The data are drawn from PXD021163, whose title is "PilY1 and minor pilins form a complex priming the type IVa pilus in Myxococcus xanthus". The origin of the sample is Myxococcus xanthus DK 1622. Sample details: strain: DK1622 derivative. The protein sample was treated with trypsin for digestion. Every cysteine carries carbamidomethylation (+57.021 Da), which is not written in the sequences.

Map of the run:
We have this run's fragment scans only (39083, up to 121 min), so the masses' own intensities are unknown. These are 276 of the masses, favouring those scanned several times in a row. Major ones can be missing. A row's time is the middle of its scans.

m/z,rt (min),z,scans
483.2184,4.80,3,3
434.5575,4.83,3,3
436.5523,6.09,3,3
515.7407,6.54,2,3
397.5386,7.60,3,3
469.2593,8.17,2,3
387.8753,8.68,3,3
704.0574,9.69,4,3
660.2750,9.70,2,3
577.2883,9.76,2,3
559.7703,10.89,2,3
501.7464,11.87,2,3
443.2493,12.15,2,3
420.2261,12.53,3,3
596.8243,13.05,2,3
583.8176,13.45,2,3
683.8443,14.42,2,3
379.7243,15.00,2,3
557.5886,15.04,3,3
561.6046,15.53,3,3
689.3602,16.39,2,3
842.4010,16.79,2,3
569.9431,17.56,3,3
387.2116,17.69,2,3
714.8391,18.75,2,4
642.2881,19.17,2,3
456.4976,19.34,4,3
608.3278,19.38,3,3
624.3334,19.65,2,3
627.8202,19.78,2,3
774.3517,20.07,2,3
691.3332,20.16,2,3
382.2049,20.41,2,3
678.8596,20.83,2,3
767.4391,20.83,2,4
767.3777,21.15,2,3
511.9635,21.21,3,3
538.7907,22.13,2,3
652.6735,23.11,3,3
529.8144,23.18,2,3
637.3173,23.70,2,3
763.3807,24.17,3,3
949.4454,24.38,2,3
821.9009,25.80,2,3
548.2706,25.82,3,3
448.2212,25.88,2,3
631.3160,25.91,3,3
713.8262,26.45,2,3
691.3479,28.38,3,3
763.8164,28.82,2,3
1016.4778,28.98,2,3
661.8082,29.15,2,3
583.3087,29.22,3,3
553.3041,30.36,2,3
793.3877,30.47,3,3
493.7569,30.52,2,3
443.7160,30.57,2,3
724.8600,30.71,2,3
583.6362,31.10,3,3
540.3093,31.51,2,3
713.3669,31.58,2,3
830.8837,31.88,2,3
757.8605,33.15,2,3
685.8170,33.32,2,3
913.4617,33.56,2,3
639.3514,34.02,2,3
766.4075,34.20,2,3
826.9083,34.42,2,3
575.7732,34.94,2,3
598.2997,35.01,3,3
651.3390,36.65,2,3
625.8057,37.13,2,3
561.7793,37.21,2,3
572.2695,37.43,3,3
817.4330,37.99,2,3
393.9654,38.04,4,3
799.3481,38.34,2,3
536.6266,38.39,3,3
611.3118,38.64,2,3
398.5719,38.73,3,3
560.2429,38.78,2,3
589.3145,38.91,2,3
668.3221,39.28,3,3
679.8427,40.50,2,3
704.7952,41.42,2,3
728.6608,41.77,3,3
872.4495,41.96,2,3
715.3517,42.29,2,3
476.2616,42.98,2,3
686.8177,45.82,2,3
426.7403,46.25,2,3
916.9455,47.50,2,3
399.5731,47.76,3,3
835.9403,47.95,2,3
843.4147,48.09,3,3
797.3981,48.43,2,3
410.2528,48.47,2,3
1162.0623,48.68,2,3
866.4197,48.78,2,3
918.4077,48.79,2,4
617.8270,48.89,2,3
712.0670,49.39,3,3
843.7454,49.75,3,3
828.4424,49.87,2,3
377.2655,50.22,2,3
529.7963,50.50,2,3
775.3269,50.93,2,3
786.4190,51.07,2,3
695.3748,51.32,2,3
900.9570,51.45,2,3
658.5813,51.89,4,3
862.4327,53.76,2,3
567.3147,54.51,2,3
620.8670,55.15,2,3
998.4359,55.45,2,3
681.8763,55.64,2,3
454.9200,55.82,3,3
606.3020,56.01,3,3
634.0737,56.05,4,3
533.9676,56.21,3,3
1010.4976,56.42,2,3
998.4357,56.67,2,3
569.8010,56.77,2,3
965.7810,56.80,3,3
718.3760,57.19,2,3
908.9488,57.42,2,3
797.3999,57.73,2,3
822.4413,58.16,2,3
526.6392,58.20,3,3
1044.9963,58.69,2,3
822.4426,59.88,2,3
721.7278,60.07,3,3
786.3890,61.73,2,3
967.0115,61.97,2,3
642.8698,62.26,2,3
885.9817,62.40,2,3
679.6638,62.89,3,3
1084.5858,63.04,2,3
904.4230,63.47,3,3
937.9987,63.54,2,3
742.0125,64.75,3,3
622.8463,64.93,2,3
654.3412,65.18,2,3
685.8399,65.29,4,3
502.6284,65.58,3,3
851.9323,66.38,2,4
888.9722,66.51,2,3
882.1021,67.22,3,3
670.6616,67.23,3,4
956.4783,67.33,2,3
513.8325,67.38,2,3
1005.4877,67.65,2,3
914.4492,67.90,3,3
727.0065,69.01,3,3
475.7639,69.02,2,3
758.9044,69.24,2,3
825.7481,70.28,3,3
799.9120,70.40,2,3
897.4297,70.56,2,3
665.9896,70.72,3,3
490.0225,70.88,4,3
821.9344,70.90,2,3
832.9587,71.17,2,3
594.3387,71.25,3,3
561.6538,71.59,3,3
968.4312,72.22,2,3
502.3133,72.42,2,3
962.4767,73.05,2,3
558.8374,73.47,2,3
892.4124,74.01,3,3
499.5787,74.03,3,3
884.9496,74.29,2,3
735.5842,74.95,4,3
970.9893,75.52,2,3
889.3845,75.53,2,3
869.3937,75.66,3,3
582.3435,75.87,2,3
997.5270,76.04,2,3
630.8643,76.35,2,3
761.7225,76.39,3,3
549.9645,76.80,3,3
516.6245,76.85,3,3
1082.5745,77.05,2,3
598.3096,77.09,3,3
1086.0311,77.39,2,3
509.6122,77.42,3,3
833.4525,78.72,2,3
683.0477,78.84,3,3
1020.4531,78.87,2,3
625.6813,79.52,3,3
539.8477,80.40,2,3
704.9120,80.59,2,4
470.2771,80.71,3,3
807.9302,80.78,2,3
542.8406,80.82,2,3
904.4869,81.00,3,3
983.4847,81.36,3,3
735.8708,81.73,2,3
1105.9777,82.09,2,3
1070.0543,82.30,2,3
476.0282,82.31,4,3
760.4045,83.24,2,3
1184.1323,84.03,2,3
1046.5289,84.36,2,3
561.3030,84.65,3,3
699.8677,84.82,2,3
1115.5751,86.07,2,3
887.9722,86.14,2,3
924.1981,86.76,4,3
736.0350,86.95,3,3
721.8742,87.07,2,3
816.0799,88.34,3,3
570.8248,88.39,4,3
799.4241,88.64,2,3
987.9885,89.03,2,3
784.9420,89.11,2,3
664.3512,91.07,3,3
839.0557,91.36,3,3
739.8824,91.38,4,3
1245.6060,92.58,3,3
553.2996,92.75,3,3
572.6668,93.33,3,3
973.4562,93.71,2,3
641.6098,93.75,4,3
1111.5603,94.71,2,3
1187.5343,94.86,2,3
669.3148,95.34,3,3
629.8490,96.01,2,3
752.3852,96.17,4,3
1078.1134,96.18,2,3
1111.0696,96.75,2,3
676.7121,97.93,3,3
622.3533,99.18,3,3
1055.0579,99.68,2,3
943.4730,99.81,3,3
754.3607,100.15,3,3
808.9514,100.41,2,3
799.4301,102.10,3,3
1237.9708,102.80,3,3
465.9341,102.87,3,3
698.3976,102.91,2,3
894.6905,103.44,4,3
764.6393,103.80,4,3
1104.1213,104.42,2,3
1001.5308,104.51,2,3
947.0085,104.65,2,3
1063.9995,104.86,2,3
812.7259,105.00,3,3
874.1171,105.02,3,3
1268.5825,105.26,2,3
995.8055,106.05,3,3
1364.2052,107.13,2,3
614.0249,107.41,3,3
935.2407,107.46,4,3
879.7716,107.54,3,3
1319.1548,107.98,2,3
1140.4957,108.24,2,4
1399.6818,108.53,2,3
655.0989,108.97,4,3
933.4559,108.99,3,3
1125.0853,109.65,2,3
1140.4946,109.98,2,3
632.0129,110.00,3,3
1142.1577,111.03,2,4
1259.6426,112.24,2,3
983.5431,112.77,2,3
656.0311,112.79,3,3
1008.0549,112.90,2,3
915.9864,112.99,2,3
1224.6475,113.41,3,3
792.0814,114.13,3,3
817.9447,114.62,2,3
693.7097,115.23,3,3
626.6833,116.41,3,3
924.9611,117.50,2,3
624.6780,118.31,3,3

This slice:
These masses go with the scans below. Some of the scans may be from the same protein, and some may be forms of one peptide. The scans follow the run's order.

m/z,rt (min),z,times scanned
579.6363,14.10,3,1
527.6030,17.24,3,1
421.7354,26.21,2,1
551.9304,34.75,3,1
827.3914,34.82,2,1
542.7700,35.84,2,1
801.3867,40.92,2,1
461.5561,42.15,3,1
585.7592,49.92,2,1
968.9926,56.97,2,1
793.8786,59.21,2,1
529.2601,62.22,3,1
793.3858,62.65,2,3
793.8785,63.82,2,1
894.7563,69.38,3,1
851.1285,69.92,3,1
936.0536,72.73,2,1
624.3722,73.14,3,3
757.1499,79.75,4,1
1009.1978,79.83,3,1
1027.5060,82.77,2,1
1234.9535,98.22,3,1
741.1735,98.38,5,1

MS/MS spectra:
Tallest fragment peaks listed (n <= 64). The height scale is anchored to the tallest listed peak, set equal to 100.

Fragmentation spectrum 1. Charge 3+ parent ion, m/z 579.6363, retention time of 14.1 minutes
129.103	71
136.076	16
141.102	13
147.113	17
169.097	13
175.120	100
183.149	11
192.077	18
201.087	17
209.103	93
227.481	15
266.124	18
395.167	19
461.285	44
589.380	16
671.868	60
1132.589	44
Peptide call: AHGEPLGDEEIKGTKR [strong]
Protein: Transketolase (tkt, Q1CVV7)
Fragment ions: {"175.120": "y1", "209.103": "b2", "266.124": "b3", "395.167": "b4", "461.285": "y4", "589.380": "y5", "671.868": "y12(2+)", "1132.589": "y10"}

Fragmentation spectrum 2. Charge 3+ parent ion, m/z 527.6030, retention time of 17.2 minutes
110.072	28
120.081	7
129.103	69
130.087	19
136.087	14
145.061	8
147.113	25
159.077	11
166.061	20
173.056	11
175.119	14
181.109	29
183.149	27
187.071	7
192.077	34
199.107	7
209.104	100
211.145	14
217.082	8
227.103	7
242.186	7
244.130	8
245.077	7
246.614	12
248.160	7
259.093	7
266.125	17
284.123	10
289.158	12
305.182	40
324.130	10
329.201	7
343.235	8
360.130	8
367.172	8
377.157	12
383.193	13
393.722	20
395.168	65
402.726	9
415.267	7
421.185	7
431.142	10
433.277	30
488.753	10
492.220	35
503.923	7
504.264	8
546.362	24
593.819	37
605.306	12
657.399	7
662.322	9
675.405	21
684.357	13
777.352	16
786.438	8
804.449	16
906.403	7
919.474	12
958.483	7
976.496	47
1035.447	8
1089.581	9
Compared with scan 1, this peptide measures about 156.10 Da lighter. Recurring here: that scan's b2, b3 and b4. Shifted by that mass, divided by the ion's charge: that scan's y4 to 305.182 (y3 here), y5 to 433.277 (y4 here), y10 to 976.496 (y9 here), y12(2+) to 593.819 (y11(2+) here).
Peptide call: AHGEPLGDEEIKGTK [very strong]
Protein: Transketolase (tkt, Q1CVV7)
Fragment ions: {"110.072": "H immonium", "129.103": "y1-H2O", "130.087": "y1-NH3", "145.061": "int GD-CO", "147.113": "y1", "159.077": "int GT", "173.056": "int GD", "181.109": "a2", "183.149": "int PL-CO", "187.071": "int GE", "199.107": "int EP-CO", "209.104": "b2", "211.145": "int PL", "217.082": "int DE-CO", "227.103": "int EP", "242.186": "int IK", "245.077": "int DE", "246.614": "b5(2+)", "248.160": "y2", "259.093": "int EE", "266.125": "b3", "284.123": "int GEP", "305.182": "y3", "324.130": "int HGE", "329.201": "y6-H2O(2+)", "367.172": "a4", "377.157": "b4-H2O", "383.193": "int PLGD", "393.722": "y7-H2O(2+)", "395.168": "b4", "402.726": "y7(2+)", "415.267": "y4-H2O", "421.185": "int HGEP", "431.142": "int GDEE", "433.277": "y4", "488.753": "y9(2+)", "492.220": "b5", "503.923": "y14(3+)", "546.362": "y5", "593.819": "y11(2+)", "605.306": "b6", "657.399": "y6-H2O", "662.322": "b7", "675.405": "y6", "777.352": "b8", "786.438": "y7-H2O", "804.449": "y7", "906.403": "b9", "919.474": "y8", "958.483": "y9-H2O", "976.496": "y9", "1035.447": "b10", "1089.581": "y10"}

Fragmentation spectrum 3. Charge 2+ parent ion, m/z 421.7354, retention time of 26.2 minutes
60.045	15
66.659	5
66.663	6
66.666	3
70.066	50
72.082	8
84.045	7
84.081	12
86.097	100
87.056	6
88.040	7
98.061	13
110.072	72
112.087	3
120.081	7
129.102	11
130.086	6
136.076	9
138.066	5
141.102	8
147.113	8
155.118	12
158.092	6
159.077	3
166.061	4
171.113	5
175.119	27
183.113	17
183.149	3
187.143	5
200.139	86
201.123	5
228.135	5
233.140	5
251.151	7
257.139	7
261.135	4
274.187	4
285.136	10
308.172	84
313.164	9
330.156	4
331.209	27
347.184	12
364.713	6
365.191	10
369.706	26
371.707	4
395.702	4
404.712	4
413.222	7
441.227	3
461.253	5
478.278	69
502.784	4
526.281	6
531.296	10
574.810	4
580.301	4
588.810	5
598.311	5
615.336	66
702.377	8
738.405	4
Peptide call: NIHFGVR [very strong]
Protein: Transketolase (tkt, Q1CVV7)
Fragment ions: {"72.082": "V immonium", "86.097": "L/I immonium", "87.056": "a1", "110.072": "H immonium", "112.087": "R-NH3 immonium", "120.081": "F immonium", "158.092": "y1-NH3", "175.119": "y1", "200.139": "a2", "228.135": "b2", "251.151": "int IH", "257.139": "int HF-CO", "274.187": "y2", "285.136": "int HF", "308.172": "y5(2+)", "331.209": "y3", "347.184": "b3-H2O", "364.713": "y6(2+)", "365.191": "b3", "413.222": "precursor-NH3(2+)", "441.227": "int HFGV", "461.253": "y4-NH3", "478.278": "y4", "598.311": "y5-NH3", "615.336": "y5"}

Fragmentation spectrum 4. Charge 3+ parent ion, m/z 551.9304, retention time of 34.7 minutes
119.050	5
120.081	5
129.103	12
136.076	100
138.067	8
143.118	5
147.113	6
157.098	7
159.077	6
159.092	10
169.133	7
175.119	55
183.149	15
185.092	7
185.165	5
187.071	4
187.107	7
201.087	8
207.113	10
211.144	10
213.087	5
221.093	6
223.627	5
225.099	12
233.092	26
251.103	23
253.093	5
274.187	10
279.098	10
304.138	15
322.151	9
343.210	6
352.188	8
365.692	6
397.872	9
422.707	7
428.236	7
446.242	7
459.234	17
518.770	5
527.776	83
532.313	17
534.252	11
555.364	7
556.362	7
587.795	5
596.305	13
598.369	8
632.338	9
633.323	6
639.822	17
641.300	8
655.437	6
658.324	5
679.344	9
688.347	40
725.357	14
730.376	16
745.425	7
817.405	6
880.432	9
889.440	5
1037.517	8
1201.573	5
Peptide call: YDPSHPIWPDRDR [very strong]
Protein: Transketolase (tkt, Q1CVV7)
Fragment ions: {"136.076": "Y immonium", "157.098": "int PS-CO", "159.092": "W immonium", "175.119": "y1", "183.149": "int PI-CO", "185.092": "int PS", "211.144": "int PI", "213.087": "int DP", "223.627": "y3(2+)", "225.099": "int SH", "251.103": "a2", "279.098": "b2", "322.151": "int PSH", "422.707": "y6(2+)", "428.236": "y3-H2O", "446.242": "y3", "459.234": "y11(3+)", "518.770": "y8-H2O(2+)", "527.776": "y8(2+)", "587.795": "y9-NH3(2+)", "596.305": "y9(2+)", "639.822": "y10(2+)", "641.300": "y5-NH3", "658.324": "y5", "679.344": "y11-H2O(2+)", "688.347": "y11(2+)", "1037.517": "y8-NH3"}

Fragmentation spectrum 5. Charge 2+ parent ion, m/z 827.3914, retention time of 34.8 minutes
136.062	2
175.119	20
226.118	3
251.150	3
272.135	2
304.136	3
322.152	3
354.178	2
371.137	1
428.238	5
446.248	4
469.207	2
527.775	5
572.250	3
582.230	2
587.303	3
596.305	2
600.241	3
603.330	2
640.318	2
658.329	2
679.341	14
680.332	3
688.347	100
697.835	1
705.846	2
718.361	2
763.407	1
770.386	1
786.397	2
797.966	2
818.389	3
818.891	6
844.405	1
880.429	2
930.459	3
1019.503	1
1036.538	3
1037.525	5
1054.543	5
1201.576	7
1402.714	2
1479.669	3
The same neutral mass as scan 4, at another charge and at about the same time. The peaks in common include that scan's y1, y3, y5, y8(2+), y9(2+) and y11(2+).
Peptide call: YDPSHPIWPDRDR [very strong]
Protein: Transketolase (tkt, Q1CVV7)
Fragment ions: {"175.119": "y1", "272.135": "y2-H2O", "322.152": "int PSH", "428.238": "y3-H2O", "446.248": "y3", "527.775": "y8(2+)", "572.250": "a5", "582.230": "b5-H2O", "587.303": "y9-H2O(2+)", "596.305": "y9(2+)", "600.241": "b5", "640.318": "y5-H2O", "658.329": "y5", "679.341": "y11-H2O(2+)", "688.347": "y11(2+)", "818.389": "precursor-H2O(2+)", "844.405": "y6", "1036.538": "y8-H2O", "1037.525": "y8-NH3", "1054.543": "y8", "1479.669": "b12"}

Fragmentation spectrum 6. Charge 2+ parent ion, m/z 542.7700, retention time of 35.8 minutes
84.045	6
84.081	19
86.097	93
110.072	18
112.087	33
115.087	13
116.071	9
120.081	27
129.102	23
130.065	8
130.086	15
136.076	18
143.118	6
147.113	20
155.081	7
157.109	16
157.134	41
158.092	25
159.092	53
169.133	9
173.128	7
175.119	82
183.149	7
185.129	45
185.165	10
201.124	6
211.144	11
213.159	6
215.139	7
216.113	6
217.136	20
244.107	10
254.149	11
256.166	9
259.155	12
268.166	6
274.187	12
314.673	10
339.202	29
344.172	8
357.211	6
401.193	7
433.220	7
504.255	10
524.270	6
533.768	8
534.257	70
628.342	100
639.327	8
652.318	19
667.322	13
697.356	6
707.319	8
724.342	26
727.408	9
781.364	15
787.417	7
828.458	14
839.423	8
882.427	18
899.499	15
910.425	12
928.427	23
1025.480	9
Peptide call: RFEAYGWR [very strong]
Protein: Transketolase (tkt, Q1CVV7)
Fragment ions: {"84.045": "E-H2O immonium", "112.087": "R-NH3 immonium", "120.081": "F immonium", "136.076": "Y immonium", "157.109": "y1-H2O", "158.092": "y1-NH3", "159.092": "W immonium", "175.119": "y1", "344.172": "y2-NH3", "401.193": "y3-NH3", "433.220": "b3", "504.255": "b4", "533.768": "precursor-H2O(2+)", "534.257": "precursor-NH3(2+)", "639.327": "a5", "652.318": "y5", "667.322": "b5", "707.319": "b6-NH3", "724.342": "b6", "781.364": "y6", "882.427": "a7", "910.425": "b7", "928.427": "y7"}

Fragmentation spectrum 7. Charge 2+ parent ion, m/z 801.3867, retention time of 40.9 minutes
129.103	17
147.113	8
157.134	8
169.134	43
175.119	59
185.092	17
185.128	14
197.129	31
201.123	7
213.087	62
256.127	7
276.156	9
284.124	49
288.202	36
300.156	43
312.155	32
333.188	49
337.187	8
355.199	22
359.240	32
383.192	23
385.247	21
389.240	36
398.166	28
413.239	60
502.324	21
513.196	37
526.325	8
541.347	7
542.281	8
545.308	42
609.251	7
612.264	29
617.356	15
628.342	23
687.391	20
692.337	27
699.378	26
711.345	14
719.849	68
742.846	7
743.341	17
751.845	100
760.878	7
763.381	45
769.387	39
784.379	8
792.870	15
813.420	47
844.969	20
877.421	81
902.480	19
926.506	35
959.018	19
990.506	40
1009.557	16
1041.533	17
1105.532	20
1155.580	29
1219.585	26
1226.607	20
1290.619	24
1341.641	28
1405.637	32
Peptide call: VPDANDLNAM[+15.9949]GEALR [very strong]
Protein: Transketolase (tkt, Q1CVV7)
Fragment ions: {"157.134": "int AL-CO", "169.134": "a2", "175.119": "y1", "185.092": "int PD-CO", "185.128": "int AL", "197.129": "b2", "213.087": "int PD", "284.124": "int PDA", "288.202": "y2", "312.155": "b3", "355.199": "a4", "359.240": "y3", "383.192": "b4", "398.166": "int PDAN", "513.196": "int PDAND", "545.308": "y5", "612.264": "b6", "628.342": "y6-CH4SO", "692.337": "y6", "699.378": "y7-CH4SO", "719.849": "y14-CH4SO(2+)", "742.846": "y14-H2O(2+)", "743.341": "y14-NH3(2+)", "751.845": "y14(2+)", "763.381": "y7", "769.387": "precursor-CH4SO(2+)", "792.870": "precursor-NH3(2+)", "813.420": "y8-CH4SO", "877.421": "y8", "926.506": "y9-CH4SO", "990.506": "y9", "1041.533": "y10-CH4SO", "1105.532": "y10", "1155.580": "y11-CH4SO", "1219.585": "y11", "1226.607": "y12-CH4SO", "1290.619": "y12", "1341.641": "y13-CH4SO", "1405.637": "y13"}

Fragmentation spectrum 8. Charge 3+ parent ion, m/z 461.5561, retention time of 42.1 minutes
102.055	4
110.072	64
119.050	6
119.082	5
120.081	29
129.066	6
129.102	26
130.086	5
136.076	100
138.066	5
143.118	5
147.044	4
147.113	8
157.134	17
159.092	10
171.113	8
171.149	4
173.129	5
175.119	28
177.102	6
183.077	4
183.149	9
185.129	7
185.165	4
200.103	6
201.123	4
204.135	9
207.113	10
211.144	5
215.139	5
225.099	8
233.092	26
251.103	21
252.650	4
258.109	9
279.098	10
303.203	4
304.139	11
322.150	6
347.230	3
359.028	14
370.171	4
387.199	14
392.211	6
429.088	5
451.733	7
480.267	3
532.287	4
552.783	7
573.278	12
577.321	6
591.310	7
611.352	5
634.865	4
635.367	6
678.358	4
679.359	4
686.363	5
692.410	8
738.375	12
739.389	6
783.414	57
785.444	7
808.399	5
Against scan 5, the neutral mass is about 271.12 Da lighter. The peaks in common include scan 5's y1. Shifted by that mass, divided by the ion's charge: that scan's y5 to 387.199 (y3 here), y6 to 573.278 (y4 here), y8 to 783.414 (y6 here), y8(2+) to 392.211 (y6(2+) here), y11(2+) to 552.783 (y9(2+) here).
Peptide call: YDPSHPIWPDR [very strong]
Protein: Transketolase (tkt, Q1CVV7)
Fragment ions: {"110.072": "H immonium", "136.076": "Y immonium", "159.092": "W immonium", "175.119": "y1", "183.149": "int PI-CO", "211.144": "int PI", "225.099": "int SH", "251.103": "a2", "279.098": "b2", "304.139": "int PSH-H2O", "322.150": "int PSH", "370.171": "y3-NH3", "387.199": "y3", "392.211": "y6(2+)", "451.733": "y7-H2O(2+)", "532.287": "int PSHPI", "552.783": "y9(2+)", "573.278": "y4", "686.363": "y5", "783.414": "y6"}

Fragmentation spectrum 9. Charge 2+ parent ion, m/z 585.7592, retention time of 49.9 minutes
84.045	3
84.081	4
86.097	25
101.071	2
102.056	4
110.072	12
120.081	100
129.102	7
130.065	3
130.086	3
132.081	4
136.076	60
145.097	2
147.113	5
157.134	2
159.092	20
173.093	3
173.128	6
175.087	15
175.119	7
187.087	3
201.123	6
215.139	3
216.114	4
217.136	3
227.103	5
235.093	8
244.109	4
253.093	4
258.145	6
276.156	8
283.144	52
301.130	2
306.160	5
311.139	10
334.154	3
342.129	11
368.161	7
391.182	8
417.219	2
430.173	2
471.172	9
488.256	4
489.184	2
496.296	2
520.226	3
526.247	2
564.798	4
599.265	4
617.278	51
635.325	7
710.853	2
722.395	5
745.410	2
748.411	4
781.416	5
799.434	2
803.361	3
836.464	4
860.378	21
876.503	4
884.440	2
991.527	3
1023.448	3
Peptide call: FYGWPEDEK [very strong]
Protein: Transketolase (tkt, Q1CVV7)
Fragment ions: {"84.045": "E-H2O immonium", "84.081": "K-NH3 immonium", "102.056": "E immonium", "120.081": "F immonium", "129.102": "y1-H2O", "130.086": "y1-NH3", "136.076": "Y immonium", "147.113": "y1", "159.092": "W immonium", "216.114": "int GW-CO", "227.103": "int PE", "244.109": "int GW", "258.145": "y2-H2O", "276.156": "y2", "283.144": "a2", "311.139": "b2", "342.129": "int PED", "368.161": "b3", "391.182": "y3", "471.172": "int PEDE", "520.226": "y4", "599.265": "y5-H2O", "617.278": "y5", "803.361": "y6", "860.378": "y7", "1023.448": "y8"}

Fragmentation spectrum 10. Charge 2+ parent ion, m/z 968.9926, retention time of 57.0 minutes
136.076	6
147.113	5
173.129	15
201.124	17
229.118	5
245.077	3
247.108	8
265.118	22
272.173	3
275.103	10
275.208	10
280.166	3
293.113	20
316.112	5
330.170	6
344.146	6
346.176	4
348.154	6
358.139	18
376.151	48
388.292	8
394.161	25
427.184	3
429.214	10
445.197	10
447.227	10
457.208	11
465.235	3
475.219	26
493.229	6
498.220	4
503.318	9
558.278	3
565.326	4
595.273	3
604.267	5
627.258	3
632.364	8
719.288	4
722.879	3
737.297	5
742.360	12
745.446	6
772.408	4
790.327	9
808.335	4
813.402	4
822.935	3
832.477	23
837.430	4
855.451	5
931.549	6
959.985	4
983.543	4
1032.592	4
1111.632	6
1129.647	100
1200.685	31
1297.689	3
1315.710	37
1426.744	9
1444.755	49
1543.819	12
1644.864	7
Peptide call: EYTVEDAPTVSLEDIKK [very strong]
Protein: Transketolase (tkt, Q1CVV7)
Fragment ions: {"136.076": "Y immonium", "147.113": "y1", "173.129": "int TV-CO", "201.124": "int TV", "229.118": "int VE", "245.077": "int ED", "265.118": "a2", "275.103": "b2-H2O", "275.208": "y2", "293.113": "b2", "316.112": "int EDA", "344.146": "int VED", "376.151": "b3-H2O", "388.292": "y3", "394.161": "b3", "465.235": "a4", "475.219": "b4-H2O", "493.229": "b4", "503.318": "y4", "565.326": "y10(2+)", "632.364": "y5", "719.288": "b6-H2O", "722.879": "y13(2+)", "737.297": "b6", "745.446": "y6", "772.408": "y14(2+)", "790.327": "b7-H2O", "808.335": "b7", "822.935": "y15(2+)", "832.477": "y7", "931.549": "y8", "959.985": "precursor-H2O(2+)", "1032.592": "y9", "1111.632": "y10-H2O", "1129.647": "y10", "1200.685": "y11", "1297.689": "y12-H2O", "1315.710": "y12", "1426.744": "y13-H2O", "1444.755": "y13", "1543.819": "y14", "1644.864": "y15"}

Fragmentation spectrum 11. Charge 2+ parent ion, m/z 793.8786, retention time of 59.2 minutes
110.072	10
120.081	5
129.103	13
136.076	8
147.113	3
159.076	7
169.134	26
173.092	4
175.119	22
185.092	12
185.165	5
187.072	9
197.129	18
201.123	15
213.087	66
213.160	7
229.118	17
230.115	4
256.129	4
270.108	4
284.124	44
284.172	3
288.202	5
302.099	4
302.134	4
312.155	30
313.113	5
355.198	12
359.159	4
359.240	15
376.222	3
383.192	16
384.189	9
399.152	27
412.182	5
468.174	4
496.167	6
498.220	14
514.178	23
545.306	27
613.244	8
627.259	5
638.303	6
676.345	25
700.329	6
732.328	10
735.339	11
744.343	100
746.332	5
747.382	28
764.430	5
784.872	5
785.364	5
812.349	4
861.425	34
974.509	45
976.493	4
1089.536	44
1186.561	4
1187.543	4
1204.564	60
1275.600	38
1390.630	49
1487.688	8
Against scan 7, this peptide measures about 15.02 Da lighter. Shared peaks include scan 7's b2, b3, b4, y1, y2, y3 and y5. Moved by the same mass, divided by the ion's charge: that scan's y11 to 1204.564, y12 to 1275.600, y13 to 1390.630, y14(2+) to 744.343.
Peptide call: VPDAN[+0.9840]DLNAMGEALR [very strong]
Protein: Transketolase (tkt, Q1CVV7)
Fragment ions: {"159.076": "int DA-CO", "169.134": "a2", "175.119": "y1", "185.092": "int PD-CO", "187.072": "int DA", "197.129": "b2", "201.123": "int DL-CO", "213.087": "int PD", "229.118": "int DL", "284.124": "int PDA", "288.202": "y2", "302.099": "int DAN[+0.9840]", "312.155": "b3", "355.198": "a4", "359.240": "y3", "383.192": "b4", "399.152": "int PDAN[+0.9840]", "498.220": "b5", "514.178": "int PDAN[+0.9840]D", "545.306": "y5", "613.244": "b6", "627.259": "int PDAN[+0.9840]DL", "638.303": "y12(2+)", "676.345": "y6", "735.339": "y14-H2O(2+)", "744.343": "y14(2+)", "747.382": "y7", "784.872": "precursor-H2O(2+)", "785.364": "precursor-NH3(2+)", "861.425": "y8", "974.509": "y9", "1089.536": "y10", "1186.561": "y11-H2O", "1187.543": "y11-NH3", "1204.564": "y11", "1275.600": "y12", "1390.630": "y13", "1487.688": "y14"}

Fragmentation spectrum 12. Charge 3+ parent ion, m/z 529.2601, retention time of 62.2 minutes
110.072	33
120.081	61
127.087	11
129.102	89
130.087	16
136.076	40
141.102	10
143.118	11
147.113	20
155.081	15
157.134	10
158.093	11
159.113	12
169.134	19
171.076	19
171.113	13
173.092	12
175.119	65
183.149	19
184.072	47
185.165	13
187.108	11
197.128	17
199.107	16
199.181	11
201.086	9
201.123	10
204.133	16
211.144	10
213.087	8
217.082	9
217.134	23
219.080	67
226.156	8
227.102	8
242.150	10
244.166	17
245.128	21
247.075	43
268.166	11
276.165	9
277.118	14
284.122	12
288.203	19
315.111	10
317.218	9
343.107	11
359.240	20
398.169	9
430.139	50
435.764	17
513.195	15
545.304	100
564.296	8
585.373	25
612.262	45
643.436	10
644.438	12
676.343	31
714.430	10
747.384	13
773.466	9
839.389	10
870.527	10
Against scan 11, this peptide measures about 0.98 Da lighter. Recurring here: that scan's b2, y1, y2, y3, y5, y6 and y7. Shifted by that mass: scan 11's b6 to 612.262.
Peptide call: VPDANDLNAMGEALR [very strong]
Protein: Transketolase (tkt, Q1CVV7)
Fragment ions: {"158.093": "y1-NH3", "169.134": "a2", "175.119": "y1", "197.128": "b2", "284.122": "int PDA", "288.203": "y2", "359.240": "y3", "398.169": "int PDAN", "513.195": "int PDAND", "545.304": "y5", "612.262": "b6", "676.343": "y6", "747.384": "y7", "839.389": "b8"}

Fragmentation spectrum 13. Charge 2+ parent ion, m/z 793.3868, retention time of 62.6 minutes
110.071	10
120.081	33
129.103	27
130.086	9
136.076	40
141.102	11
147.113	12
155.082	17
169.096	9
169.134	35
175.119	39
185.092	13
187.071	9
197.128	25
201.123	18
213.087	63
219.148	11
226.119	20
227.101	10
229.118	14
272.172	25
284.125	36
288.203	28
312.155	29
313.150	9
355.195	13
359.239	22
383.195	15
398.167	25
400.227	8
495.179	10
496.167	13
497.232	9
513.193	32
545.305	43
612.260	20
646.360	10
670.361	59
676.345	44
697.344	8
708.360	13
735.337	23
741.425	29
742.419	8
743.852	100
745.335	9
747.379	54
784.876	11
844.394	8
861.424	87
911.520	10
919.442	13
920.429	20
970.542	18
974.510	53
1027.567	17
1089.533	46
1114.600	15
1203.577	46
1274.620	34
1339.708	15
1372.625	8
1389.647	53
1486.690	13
Same neutral mass as scan 12, at another charge and at about the same time. The peaks in common include scan 12's b2, b6, y1, y2, y3, y5, y6 and y7.
Peptide call: VPDANDLNAMGEALR [very strong]
Protein: Transketolase (tkt, Q1CVV7)
Fragment ions: {"169.134": "a2", "175.119": "y1", "185.092": "int PD-CO", "187.071": "int DA", "197.128": "b2", "201.123": "int DL-CO", "213.087": "int PD", "229.118": "int DL", "284.125": "int PDA", "288.203": "y2", "312.155": "b3", "355.195": "a4", "359.239": "y3", "383.195": "b4", "398.167": "int PDAN", "497.232": "b5", "513.193": "int PDAND", "545.305": "y5", "612.260": "b6", "676.345": "y6", "735.337": "y14-NH3(2+)", "743.852": "y14(2+)", "747.379": "y7", "784.876": "precursor-NH3(2+)", "844.394": "y8-NH3", "861.424": "y8", "974.510": "y9", "1089.533": "y10", "1203.577": "y11", "1274.620": "y12", "1372.625": "y13-NH3", "1389.647": "y13", "1486.690": "y14"}

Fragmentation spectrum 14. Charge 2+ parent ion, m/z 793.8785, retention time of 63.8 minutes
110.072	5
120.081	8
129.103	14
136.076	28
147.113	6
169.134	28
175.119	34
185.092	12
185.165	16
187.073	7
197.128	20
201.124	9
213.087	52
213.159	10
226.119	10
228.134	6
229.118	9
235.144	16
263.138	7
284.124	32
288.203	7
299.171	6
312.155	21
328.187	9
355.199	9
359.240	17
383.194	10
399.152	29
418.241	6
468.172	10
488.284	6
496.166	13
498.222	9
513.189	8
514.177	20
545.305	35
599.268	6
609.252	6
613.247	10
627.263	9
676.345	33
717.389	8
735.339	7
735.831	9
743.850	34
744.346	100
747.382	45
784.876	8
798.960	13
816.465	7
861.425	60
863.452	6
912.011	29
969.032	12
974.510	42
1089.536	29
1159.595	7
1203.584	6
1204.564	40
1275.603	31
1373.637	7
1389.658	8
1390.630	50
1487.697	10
The same precursor as scan 11, but 5 min later. Shared peaks include that scan's y7, y8, y9, y10, y11, y12, y13 and y14(2+).
Peptide call: VPDAN[+0.9840]DLNAMGEALR [very strong]
Protein: Transketolase (tkt, Q1CVV7)
Fragment ions: {"169.134": "a2", "175.119": "y1", "185.092": "int PD-CO", "187.073": "int DA", "197.128": "b2", "201.124": "int DL-CO", "213.087": "int PD", "228.134": "int LN", "229.118": "int DL", "284.124": "int PDA", "288.203": "y2", "299.171": "int LNA", "312.155": "b3", "355.199": "a4", "359.240": "y3", "383.194": "b4", "399.152": "int PDAN[+0.9840]", "488.284": "y4", "498.222": "b5", "514.177": "int PDAN[+0.9840]D", "545.305": "y5", "613.247": "b6", "627.263": "int PDAN[+0.9840]DL", "676.345": "y6", "735.339": "y14-H2O(2+)", "735.831": "y14-NH3(2+)", "744.346": "y14(2+)", "747.382": "y7", "784.876": "precursor-H2O(2+)", "861.425": "y8", "974.510": "y9", "1089.536": "y10", "1204.564": "y11", "1275.603": "y12", "1390.630": "y13"}

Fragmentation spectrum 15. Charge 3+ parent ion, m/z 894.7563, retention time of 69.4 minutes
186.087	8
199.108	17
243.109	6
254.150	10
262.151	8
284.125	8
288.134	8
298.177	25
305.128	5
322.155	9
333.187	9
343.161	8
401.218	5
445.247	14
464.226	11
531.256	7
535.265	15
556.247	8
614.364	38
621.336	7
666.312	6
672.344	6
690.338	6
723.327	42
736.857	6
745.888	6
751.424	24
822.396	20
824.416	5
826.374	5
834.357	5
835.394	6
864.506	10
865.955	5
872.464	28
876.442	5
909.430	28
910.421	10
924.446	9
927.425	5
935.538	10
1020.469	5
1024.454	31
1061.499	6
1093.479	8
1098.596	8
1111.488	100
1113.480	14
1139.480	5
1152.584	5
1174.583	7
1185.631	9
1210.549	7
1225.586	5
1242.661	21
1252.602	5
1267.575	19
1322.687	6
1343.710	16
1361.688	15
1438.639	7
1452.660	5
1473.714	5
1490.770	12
Peptide call: WTSGVETTTGPLGQGVSN[+0.9840]SVGMAMASR [very strong]
Protein: Transketolase (tkt, Q1CVV7)
Fragment ions: {"186.087": "int GQ", "243.109": "int GQG", "262.151": "y2", "288.134": "b2", "333.187": "y3", "464.226": "y4", "531.256": "b5", "535.265": "y5", "556.247": "y11(2+)", "666.312": "y6", "723.327": "y7", "822.396": "y8", "909.430": "y9", "1020.469": "b10", "1024.454": "y10", "1093.479": "y11-H2O", "1111.488": "y11", "1210.549": "y12", "1267.575": "y13", "1452.660": "y15"}

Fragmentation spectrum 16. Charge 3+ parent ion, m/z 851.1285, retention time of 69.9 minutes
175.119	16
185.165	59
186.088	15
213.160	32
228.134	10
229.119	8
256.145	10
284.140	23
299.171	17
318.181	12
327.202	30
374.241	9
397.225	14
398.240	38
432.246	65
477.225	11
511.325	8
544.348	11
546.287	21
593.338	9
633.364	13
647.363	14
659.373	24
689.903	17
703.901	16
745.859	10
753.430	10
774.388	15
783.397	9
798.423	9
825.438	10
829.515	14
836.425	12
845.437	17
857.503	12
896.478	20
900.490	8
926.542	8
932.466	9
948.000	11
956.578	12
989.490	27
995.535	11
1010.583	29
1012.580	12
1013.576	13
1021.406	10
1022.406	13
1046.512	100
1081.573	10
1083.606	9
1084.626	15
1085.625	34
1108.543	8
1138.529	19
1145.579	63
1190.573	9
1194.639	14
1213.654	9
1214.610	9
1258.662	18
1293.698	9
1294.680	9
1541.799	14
Peptide call: VLNAIAKHYPWLVGGSADLNPSTK [very strong]
Protein: Transketolase (tkt, Q1CVV7)
Fragment ions: {"185.165": "a2", "186.088": "int NA", "213.160": "b2", "228.134": "int LN", "229.119": "int DL", "256.145": "int PW-CO", "284.140": "int PW", "299.171": "int LNA", "327.202": "b3", "397.225": "int PWL", "398.240": "b4", "432.246": "y4", "511.325": "b5", "546.287": "y5", "647.363": "b11(2+)", "659.373": "y6", "703.901": "b12(2+)", "753.430": "b13(2+)", "845.437": "y8", "932.466": "y9", "989.490": "y10", "1010.583": "b9", "1046.512": "y11", "1145.579": "y12", "1258.662": "y13", "1541.799": "y15"}
Probable co-eluting peptide: TSSENVEVEALGINLK (2+), giving y3 374.241, y5 544.348, y9 956.578, y10 1085.625

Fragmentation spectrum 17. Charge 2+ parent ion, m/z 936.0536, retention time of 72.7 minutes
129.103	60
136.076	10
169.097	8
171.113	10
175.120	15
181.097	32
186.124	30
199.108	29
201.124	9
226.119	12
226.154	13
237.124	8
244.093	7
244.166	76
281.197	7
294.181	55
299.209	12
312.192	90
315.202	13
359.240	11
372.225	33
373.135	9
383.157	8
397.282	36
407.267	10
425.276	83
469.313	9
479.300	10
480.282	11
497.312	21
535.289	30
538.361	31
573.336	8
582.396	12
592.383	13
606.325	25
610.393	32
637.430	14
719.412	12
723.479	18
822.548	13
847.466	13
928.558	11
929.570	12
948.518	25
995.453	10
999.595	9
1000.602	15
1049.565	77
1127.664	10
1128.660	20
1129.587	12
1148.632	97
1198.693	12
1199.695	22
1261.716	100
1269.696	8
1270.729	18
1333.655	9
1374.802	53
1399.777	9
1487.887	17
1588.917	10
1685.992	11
Peptide call: GKPTLIIVTTQIAYGAPK [very strong]
Protein: Transketolase (tkt, Q1CVV7)
Fragment ions: {"129.103": "y1-H2O", "136.076": "Y immonium", "169.097": "b2-NH3", "171.113": "int PT-CO", "181.097": "int PT-H2O", "186.124": "b2", "199.108": "int PT", "201.124": "int VT", "226.119": "int GAP", "226.154": "y2-H2O", "244.166": "y2", "294.181": "int PTL-H2O", "312.192": "int PTL", "315.202": "y3", "372.225": "y4", "425.276": "int PTLI", "469.313": "a5", "479.300": "b5-H2O", "480.282": "b5-NH3", "497.312": "b5", "535.289": "y5", "538.361": "int PTLII", "582.396": "a6", "592.383": "b6-H2O", "606.325": "y6", "610.393": "b6", "637.430": "int PTLIIV", "719.412": "y7", "723.479": "b7", "822.548": "b8", "847.466": "y8", "948.518": "y9", "1049.565": "y10", "1148.632": "y11", "1261.716": "y12", "1374.802": "y13", "1487.887": "y14", "1685.992": "y16"}

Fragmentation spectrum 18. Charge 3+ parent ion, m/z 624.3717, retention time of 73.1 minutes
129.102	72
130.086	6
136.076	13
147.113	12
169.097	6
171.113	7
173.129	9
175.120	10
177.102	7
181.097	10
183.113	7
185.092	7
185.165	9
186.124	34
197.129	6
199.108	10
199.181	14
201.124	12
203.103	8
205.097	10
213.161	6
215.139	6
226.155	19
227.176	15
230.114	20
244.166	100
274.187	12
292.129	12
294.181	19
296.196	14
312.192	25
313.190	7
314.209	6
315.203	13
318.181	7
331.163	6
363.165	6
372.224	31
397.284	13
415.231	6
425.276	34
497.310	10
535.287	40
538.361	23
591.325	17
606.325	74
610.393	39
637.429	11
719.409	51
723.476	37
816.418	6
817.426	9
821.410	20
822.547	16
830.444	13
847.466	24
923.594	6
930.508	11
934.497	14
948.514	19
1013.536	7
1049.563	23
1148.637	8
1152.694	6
The same neutral mass as scan 17, at another charge and at about the same time. Recurring here: that scan's y4, y5, y6, y7, y8, y9, y10 and y11.
Peptide call: GKPTLIIVTTQIAYGAPK [very strong]
Protein: Transketolase (tkt, Q1CVV7)
Fragment ions: {"129.102": "y1-H2O", "130.086": "y1-NH3", "136.076": "Y immonium", "147.113": "y1", "169.097": "b2-NH3", "171.113": "int PT-CO", "173.129": "int VT-CO", "181.097": "int PT-H2O", "183.113": "int VT-H2O", "185.092": "int TT-H2O", "185.165": "int IV-CO", "186.124": "b2", "197.129": "int TL-H2O", "199.108": "int PT", "199.181": "int LI-CO", "201.124": "int VT", "203.103": "int TT", "213.161": "int IV", "215.139": "int TL", "226.155": "y2-H2O", "227.176": "int LI", "230.114": "int TQ", "244.166": "y2", "292.129": "int AYG", "294.181": "int PTL-H2O", "296.196": "int IVT-H2O", "312.192": "int PTL", "314.209": "int IVT", "315.203": "y3", "331.163": "int TTQ", "363.165": "int AYGA", "372.224": "y4", "425.276": "int PTLI", "497.310": "b5", "535.287": "y5", "538.361": "int PTLII", "606.325": "y6", "610.393": "b6", "637.429": "int PTLIIV", "719.409": "y7", "723.476": "b7", "822.547": "b8", "830.444": "y8-NH3", "847.466": "y8", "923.594": "b9", "930.508": "y9-H2O", "948.514": "y9", "1049.563": "y10", "1148.637": "y11", "1152.694": "b11"}

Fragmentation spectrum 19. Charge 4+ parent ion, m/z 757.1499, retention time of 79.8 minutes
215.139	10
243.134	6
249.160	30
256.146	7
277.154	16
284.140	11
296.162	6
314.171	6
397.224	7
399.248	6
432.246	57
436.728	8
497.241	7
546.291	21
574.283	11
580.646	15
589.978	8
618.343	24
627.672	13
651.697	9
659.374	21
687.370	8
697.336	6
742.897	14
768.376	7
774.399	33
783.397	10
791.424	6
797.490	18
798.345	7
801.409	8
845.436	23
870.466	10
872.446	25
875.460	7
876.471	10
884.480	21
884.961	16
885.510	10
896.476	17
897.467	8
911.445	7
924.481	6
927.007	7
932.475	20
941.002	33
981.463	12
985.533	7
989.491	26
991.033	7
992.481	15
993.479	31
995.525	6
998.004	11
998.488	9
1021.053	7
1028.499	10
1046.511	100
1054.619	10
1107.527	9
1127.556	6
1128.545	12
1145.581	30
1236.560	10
Relative to scan 16, the neutral mass is about 474.21 Da heavier. Recurring here: scan 16's y4, y5, y6, y8, y9, y10, y11 and y12. Shifted by that mass, divided by the ion's charge: scan 16's b2 to 687.370 (b7 here), b3 to 801.409 (b8 here), b4 to 872.446 (b9 here), b5 to 985.533 (b10 here), b12(2+) to 941.002 (b17(2+) here).
Peptide call: DSSGKVLNAIAKHYPWLVGGSADLNPSTK [very strong]
Protein: Transketolase (tkt, Q1CVV7)
Fragment ions: {"256.146": "int PW-CO", "284.140": "int PW", "397.224": "int PWL", "432.246": "y4", "436.728": "b9(2+)", "546.291": "y5", "574.283": "b6", "589.978": "b16(3+)", "627.672": "b17(3+)", "659.374": "y6", "687.370": "b7", "742.897": "b14(2+)", "774.399": "y7", "783.397": "b8-H2O", "791.424": "b15(2+)", "801.409": "b8", "845.436": "y8", "872.446": "b9", "875.460": "b16-H2O(2+)", "932.475": "y9", "941.002": "b17(2+)", "985.533": "b10", "989.491": "y10", "1028.499": "y11-H2O", "1046.511": "y11", "1128.545": "y12-NH3", "1145.581": "y12"}

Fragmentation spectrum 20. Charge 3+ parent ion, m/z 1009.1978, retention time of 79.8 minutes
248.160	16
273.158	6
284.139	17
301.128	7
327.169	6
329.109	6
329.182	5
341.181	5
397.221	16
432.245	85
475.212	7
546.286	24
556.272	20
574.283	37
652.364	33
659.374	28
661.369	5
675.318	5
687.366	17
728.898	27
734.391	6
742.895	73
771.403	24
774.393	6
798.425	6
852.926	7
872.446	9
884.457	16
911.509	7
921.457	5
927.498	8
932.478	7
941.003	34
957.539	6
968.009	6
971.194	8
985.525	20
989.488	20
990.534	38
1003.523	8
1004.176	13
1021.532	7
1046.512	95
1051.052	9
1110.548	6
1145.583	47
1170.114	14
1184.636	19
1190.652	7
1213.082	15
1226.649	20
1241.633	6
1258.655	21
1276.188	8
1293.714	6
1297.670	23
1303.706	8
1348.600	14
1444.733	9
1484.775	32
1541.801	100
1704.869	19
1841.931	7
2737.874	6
Same neutral mass as scan 19, at another charge and at about the same time. Shared peaks include scan 19's y4, y5, y6, y7, y9, y10, y11 and y12.
Peptide call: DSSGKVLNAIAKHYPWLVGGSADLNPSTK [very strong]
Protein: Transketolase (tkt, Q1CVV7)
Fragment ions: {"248.160": "y2", "273.158": "int SGK", "284.139": "int PW", "301.128": "int HY", "329.109": "b4-H2O", "397.221": "int PWL", "432.245": "y4", "475.212": "b5", "546.286": "y5", "556.272": "b6-H2O", "574.283": "b6", "652.364": "b13-H2O(2+)", "659.374": "y6", "661.369": "b13(2+)", "687.366": "b7", "734.391": "b14-NH3(2+)", "742.895": "b14(2+)", "771.403": "y15(2+)", "774.393": "y7", "852.926": "y16(2+)", "872.446": "b9", "884.457": "b16(2+)", "921.457": "y17(2+)", "932.478": "y9", "941.003": "b17(2+)", "957.539": "a10", "985.525": "b10", "989.488": "y10", "990.534": "b18(2+)", "1003.523": "precursor-NH3(3+)", "1046.512": "y11", "1145.583": "y12", "1170.114": "y22(2+)", "1226.649": "y23(2+)", "1241.633": "y13-NH3", "1258.655": "y13", "1276.188": "y24(2+)", "1297.670": "b25(2+)", "1303.706": "b13-H2O", "1444.733": "y14", "1484.775": "b14", "1541.801": "y15", "1704.869": "y16", "1841.931": "y17"}

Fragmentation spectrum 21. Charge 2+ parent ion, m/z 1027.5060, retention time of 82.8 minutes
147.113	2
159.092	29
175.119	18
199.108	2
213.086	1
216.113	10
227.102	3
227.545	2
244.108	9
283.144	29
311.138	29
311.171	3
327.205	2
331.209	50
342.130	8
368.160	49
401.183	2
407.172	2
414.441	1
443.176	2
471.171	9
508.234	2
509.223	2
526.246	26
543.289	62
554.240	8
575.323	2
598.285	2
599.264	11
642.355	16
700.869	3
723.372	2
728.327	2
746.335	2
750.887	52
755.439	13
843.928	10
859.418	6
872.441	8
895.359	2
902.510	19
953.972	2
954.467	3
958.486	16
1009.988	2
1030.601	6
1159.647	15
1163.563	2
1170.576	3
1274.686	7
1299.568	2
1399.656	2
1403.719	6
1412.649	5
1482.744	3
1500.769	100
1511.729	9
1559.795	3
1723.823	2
Relative to scan 9, the neutral mass is about 883.49 Da heavier. Recurring here: scan 9's b2 and b3. Moved by the same mass: that scan's y1 to 1030.601 (y9 here), y2 to 1159.647 (y10 here), y3 to 1274.686 (y11 here), y4 to 1403.719 (y12 here), y5 to 1500.769 (y13 here).
Peptide call: FYGWPEDEKFLVPDGVR [very strong]
Protein: Transketolase (tkt, Q1CVV7)
Fragment ions: {"159.092": "W immonium", "175.119": "y1", "199.108": "int PE-CO", "213.086": "int PD", "216.113": "int GW-CO", "227.102": "int PE", "244.108": "int GW", "283.144": "a2", "311.138": "b2", "331.209": "y3", "342.130": "int PED", "368.160": "b3", "407.172": "int YGW", "471.171": "int PEDE", "526.246": "a4", "543.289": "y5", "554.240": "b4", "599.264": "int PEDEK", "642.355": "y6", "746.335": "int PEDEKF", "750.887": "y13(2+)", "755.439": "y7", "843.928": "y14(2+)", "872.441": "y15(2+)", "895.359": "b7", "902.510": "y8", "953.972": "y16(2+)", "954.467": "y16(2+)+i", "1030.601": "y9", "1159.647": "y10", "1274.686": "y11", "1299.568": "b10", "1403.719": "y12", "1412.649": "b11", "1482.744": "y13-H2O", "1500.769": "y13", "1511.729": "b12"}

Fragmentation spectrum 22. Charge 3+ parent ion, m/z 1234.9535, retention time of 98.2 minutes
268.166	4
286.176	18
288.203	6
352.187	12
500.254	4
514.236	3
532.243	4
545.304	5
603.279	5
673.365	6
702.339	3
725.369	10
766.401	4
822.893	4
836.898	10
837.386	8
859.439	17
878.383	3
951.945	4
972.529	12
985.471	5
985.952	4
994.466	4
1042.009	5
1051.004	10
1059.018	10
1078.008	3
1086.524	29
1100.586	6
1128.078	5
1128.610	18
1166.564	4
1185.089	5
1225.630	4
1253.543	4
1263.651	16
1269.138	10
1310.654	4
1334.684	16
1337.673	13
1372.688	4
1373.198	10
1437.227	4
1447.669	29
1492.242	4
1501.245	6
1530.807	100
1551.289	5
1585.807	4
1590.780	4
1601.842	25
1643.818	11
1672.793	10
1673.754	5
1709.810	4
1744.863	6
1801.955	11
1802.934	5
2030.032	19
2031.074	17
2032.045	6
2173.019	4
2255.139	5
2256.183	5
Peptide call: TLAMDAVQQAHSGHPGAPMSLAPVAYQLWQQELR with an M+1 precursor [very strong]
Protein: Transketolase (tkt, Q1CVV7)
Fragment ions: {"268.166": "b3-H2O", "286.176": "b3", "288.203": "y2", "500.254": "int PMSLA", "514.236": "b5-H2O", "532.243": "b5", "545.304": "y4", "603.279": "b6", "673.365": "y5", "702.339": "b7", "836.898": "b17(2+)", "859.439": "y6", "972.529": "y7", "985.471": "b20-H2O(2+)", "985.952": "b20-NH3(2+)", "994.466": "b20(2+)", "1042.009": "b21-H2O(2+)", "1051.004": "b21(2+)", "1078.008": "b22-NH3(2+)", "1086.524": "b22(2+)", "1100.586": "y8", "1128.078": "y20(2+)", "1166.564": "b11", "1263.651": "y9", "1334.684": "y10", "1372.688": "y25(2+)", "1373.198": "y25(2+)+i", "1447.669": "b14", "1492.242": "y27-NH3(2+)", "1530.807": "y12", "1585.807": "y29(2+)", "1601.842": "y13", "1672.793": "b17", "1801.955": "y15", "2030.032": "y17", "2255.139": "y20"}

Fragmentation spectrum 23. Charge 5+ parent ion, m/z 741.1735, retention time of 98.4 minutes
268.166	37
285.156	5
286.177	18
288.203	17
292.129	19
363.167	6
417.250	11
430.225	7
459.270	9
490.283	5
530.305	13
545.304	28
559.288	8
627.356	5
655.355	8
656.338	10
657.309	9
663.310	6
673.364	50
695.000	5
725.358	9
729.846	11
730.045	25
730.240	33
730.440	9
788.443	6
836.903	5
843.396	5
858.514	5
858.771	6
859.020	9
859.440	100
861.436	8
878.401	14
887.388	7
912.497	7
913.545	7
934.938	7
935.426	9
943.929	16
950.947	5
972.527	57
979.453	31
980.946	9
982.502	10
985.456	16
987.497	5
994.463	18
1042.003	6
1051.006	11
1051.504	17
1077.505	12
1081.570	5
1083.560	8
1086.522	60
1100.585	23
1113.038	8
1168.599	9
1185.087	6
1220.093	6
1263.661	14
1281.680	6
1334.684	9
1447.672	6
Peptide call: TLAMDAVQQAHSGHPGAPMSLAPVAYQLWQQELR [strong]
Protein: Transketolase (tkt, Q1CVV7)
Fragment ions: {"268.166": "b3-H2O", "286.177": "b3", "288.203": "y2", "292.129": "int YQ", "363.167": "int AYQ", "417.250": "y3", "430.225": "y6(2+)", "545.304": "y4", "559.288": "int PVAYQ", "655.355": "y5-H2O", "656.338": "y5-NH3", "663.310": "b20(3+)", "673.364": "y5", "836.903": "b17(2+)", "859.440": "y6", "950.947": "b19(2+)", "972.527": "y7", "985.456": "b20-H2O(2+)", "994.463": "b20(2+)", "1042.003": "b21-H2O(2+)", "1051.006": "b21(2+)", "1051.504": "b21(2+)+i", "1077.505": "b22-H2O(2+)", "1083.560": "y8-NH3", "1086.522": "b22(2+)", "1100.585": "y8", "1220.093": "b25(2+)", "1263.661": "y9", "1334.684": "y10", "1447.672": "b14"}

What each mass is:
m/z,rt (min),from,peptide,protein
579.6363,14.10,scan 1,AHGEPLGDEEIKGTKR,tkt
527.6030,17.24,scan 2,AHGEPLGDEEIKGTK,tkt
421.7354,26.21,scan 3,NIHFGVR,tkt
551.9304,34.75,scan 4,YDPSHPIWPDRDR,tkt
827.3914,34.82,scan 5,YDPSHPIWPDRDR,tkt
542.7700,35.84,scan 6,RFEAYGWR,tkt
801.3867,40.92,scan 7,VPDANDLNAM[+15.9949]GEALR,tkt
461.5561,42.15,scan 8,YDPSHPIWPDR,tkt
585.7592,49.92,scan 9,FYGWPEDEK,tkt
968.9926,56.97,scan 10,EYTVEDAPTVSLEDIKK,tkt
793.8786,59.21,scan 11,VPDAN[+0.9840]DLNAMGEALR,tkt
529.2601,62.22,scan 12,VPDANDLNAMGEALR,tkt
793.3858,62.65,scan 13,VPDANDLNAMGEALR,tkt
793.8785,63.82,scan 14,VPDAN[+0.9840]DLNAMGEALR,tkt
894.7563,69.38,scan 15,WTSGVETTTGPLGQGVSN[+0.9840]SVGMAMASR,tkt
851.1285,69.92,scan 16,VLNAIAKHYPWLVGGSADLNPSTK,tkt
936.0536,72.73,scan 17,GKPTLIIVTTQIAYGAPK,tkt
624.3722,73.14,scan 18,GKPTLIIVTTQIAYGAPK,tkt
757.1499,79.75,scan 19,DSSGKVLNAIAKHYPWLVGGSADLNPSTK,tkt
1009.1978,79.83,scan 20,DSSGKVLNAIAKHYPWLVGGSADLNPSTK,tkt
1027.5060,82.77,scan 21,FYGWPEDEKFLVPDGVR,tkt
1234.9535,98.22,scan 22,TLAMDAVQQAHSGHPGAPMSLAPVAYQLWQQELR with an M+1 precursor,tkt
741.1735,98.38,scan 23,TLAMDAVQQAHSGHPGAPMSLAPVAYQLWQQELR,tkt

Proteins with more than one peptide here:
- Scans 1, 2, 3, 4, 5, 6, 7, 8, 9, 10, 11, 12, 13, 14, 15, 16, 17, 18, 19, 20, 21, 22 and 23: 15 peptides of Transketolase (tkt, Q1CVV7). These scans cover residues 16-62, 89-105, 121-147, 220-227, 231-245, 252-269, 276-308, 374-402 and 420-426 of its 687 residues.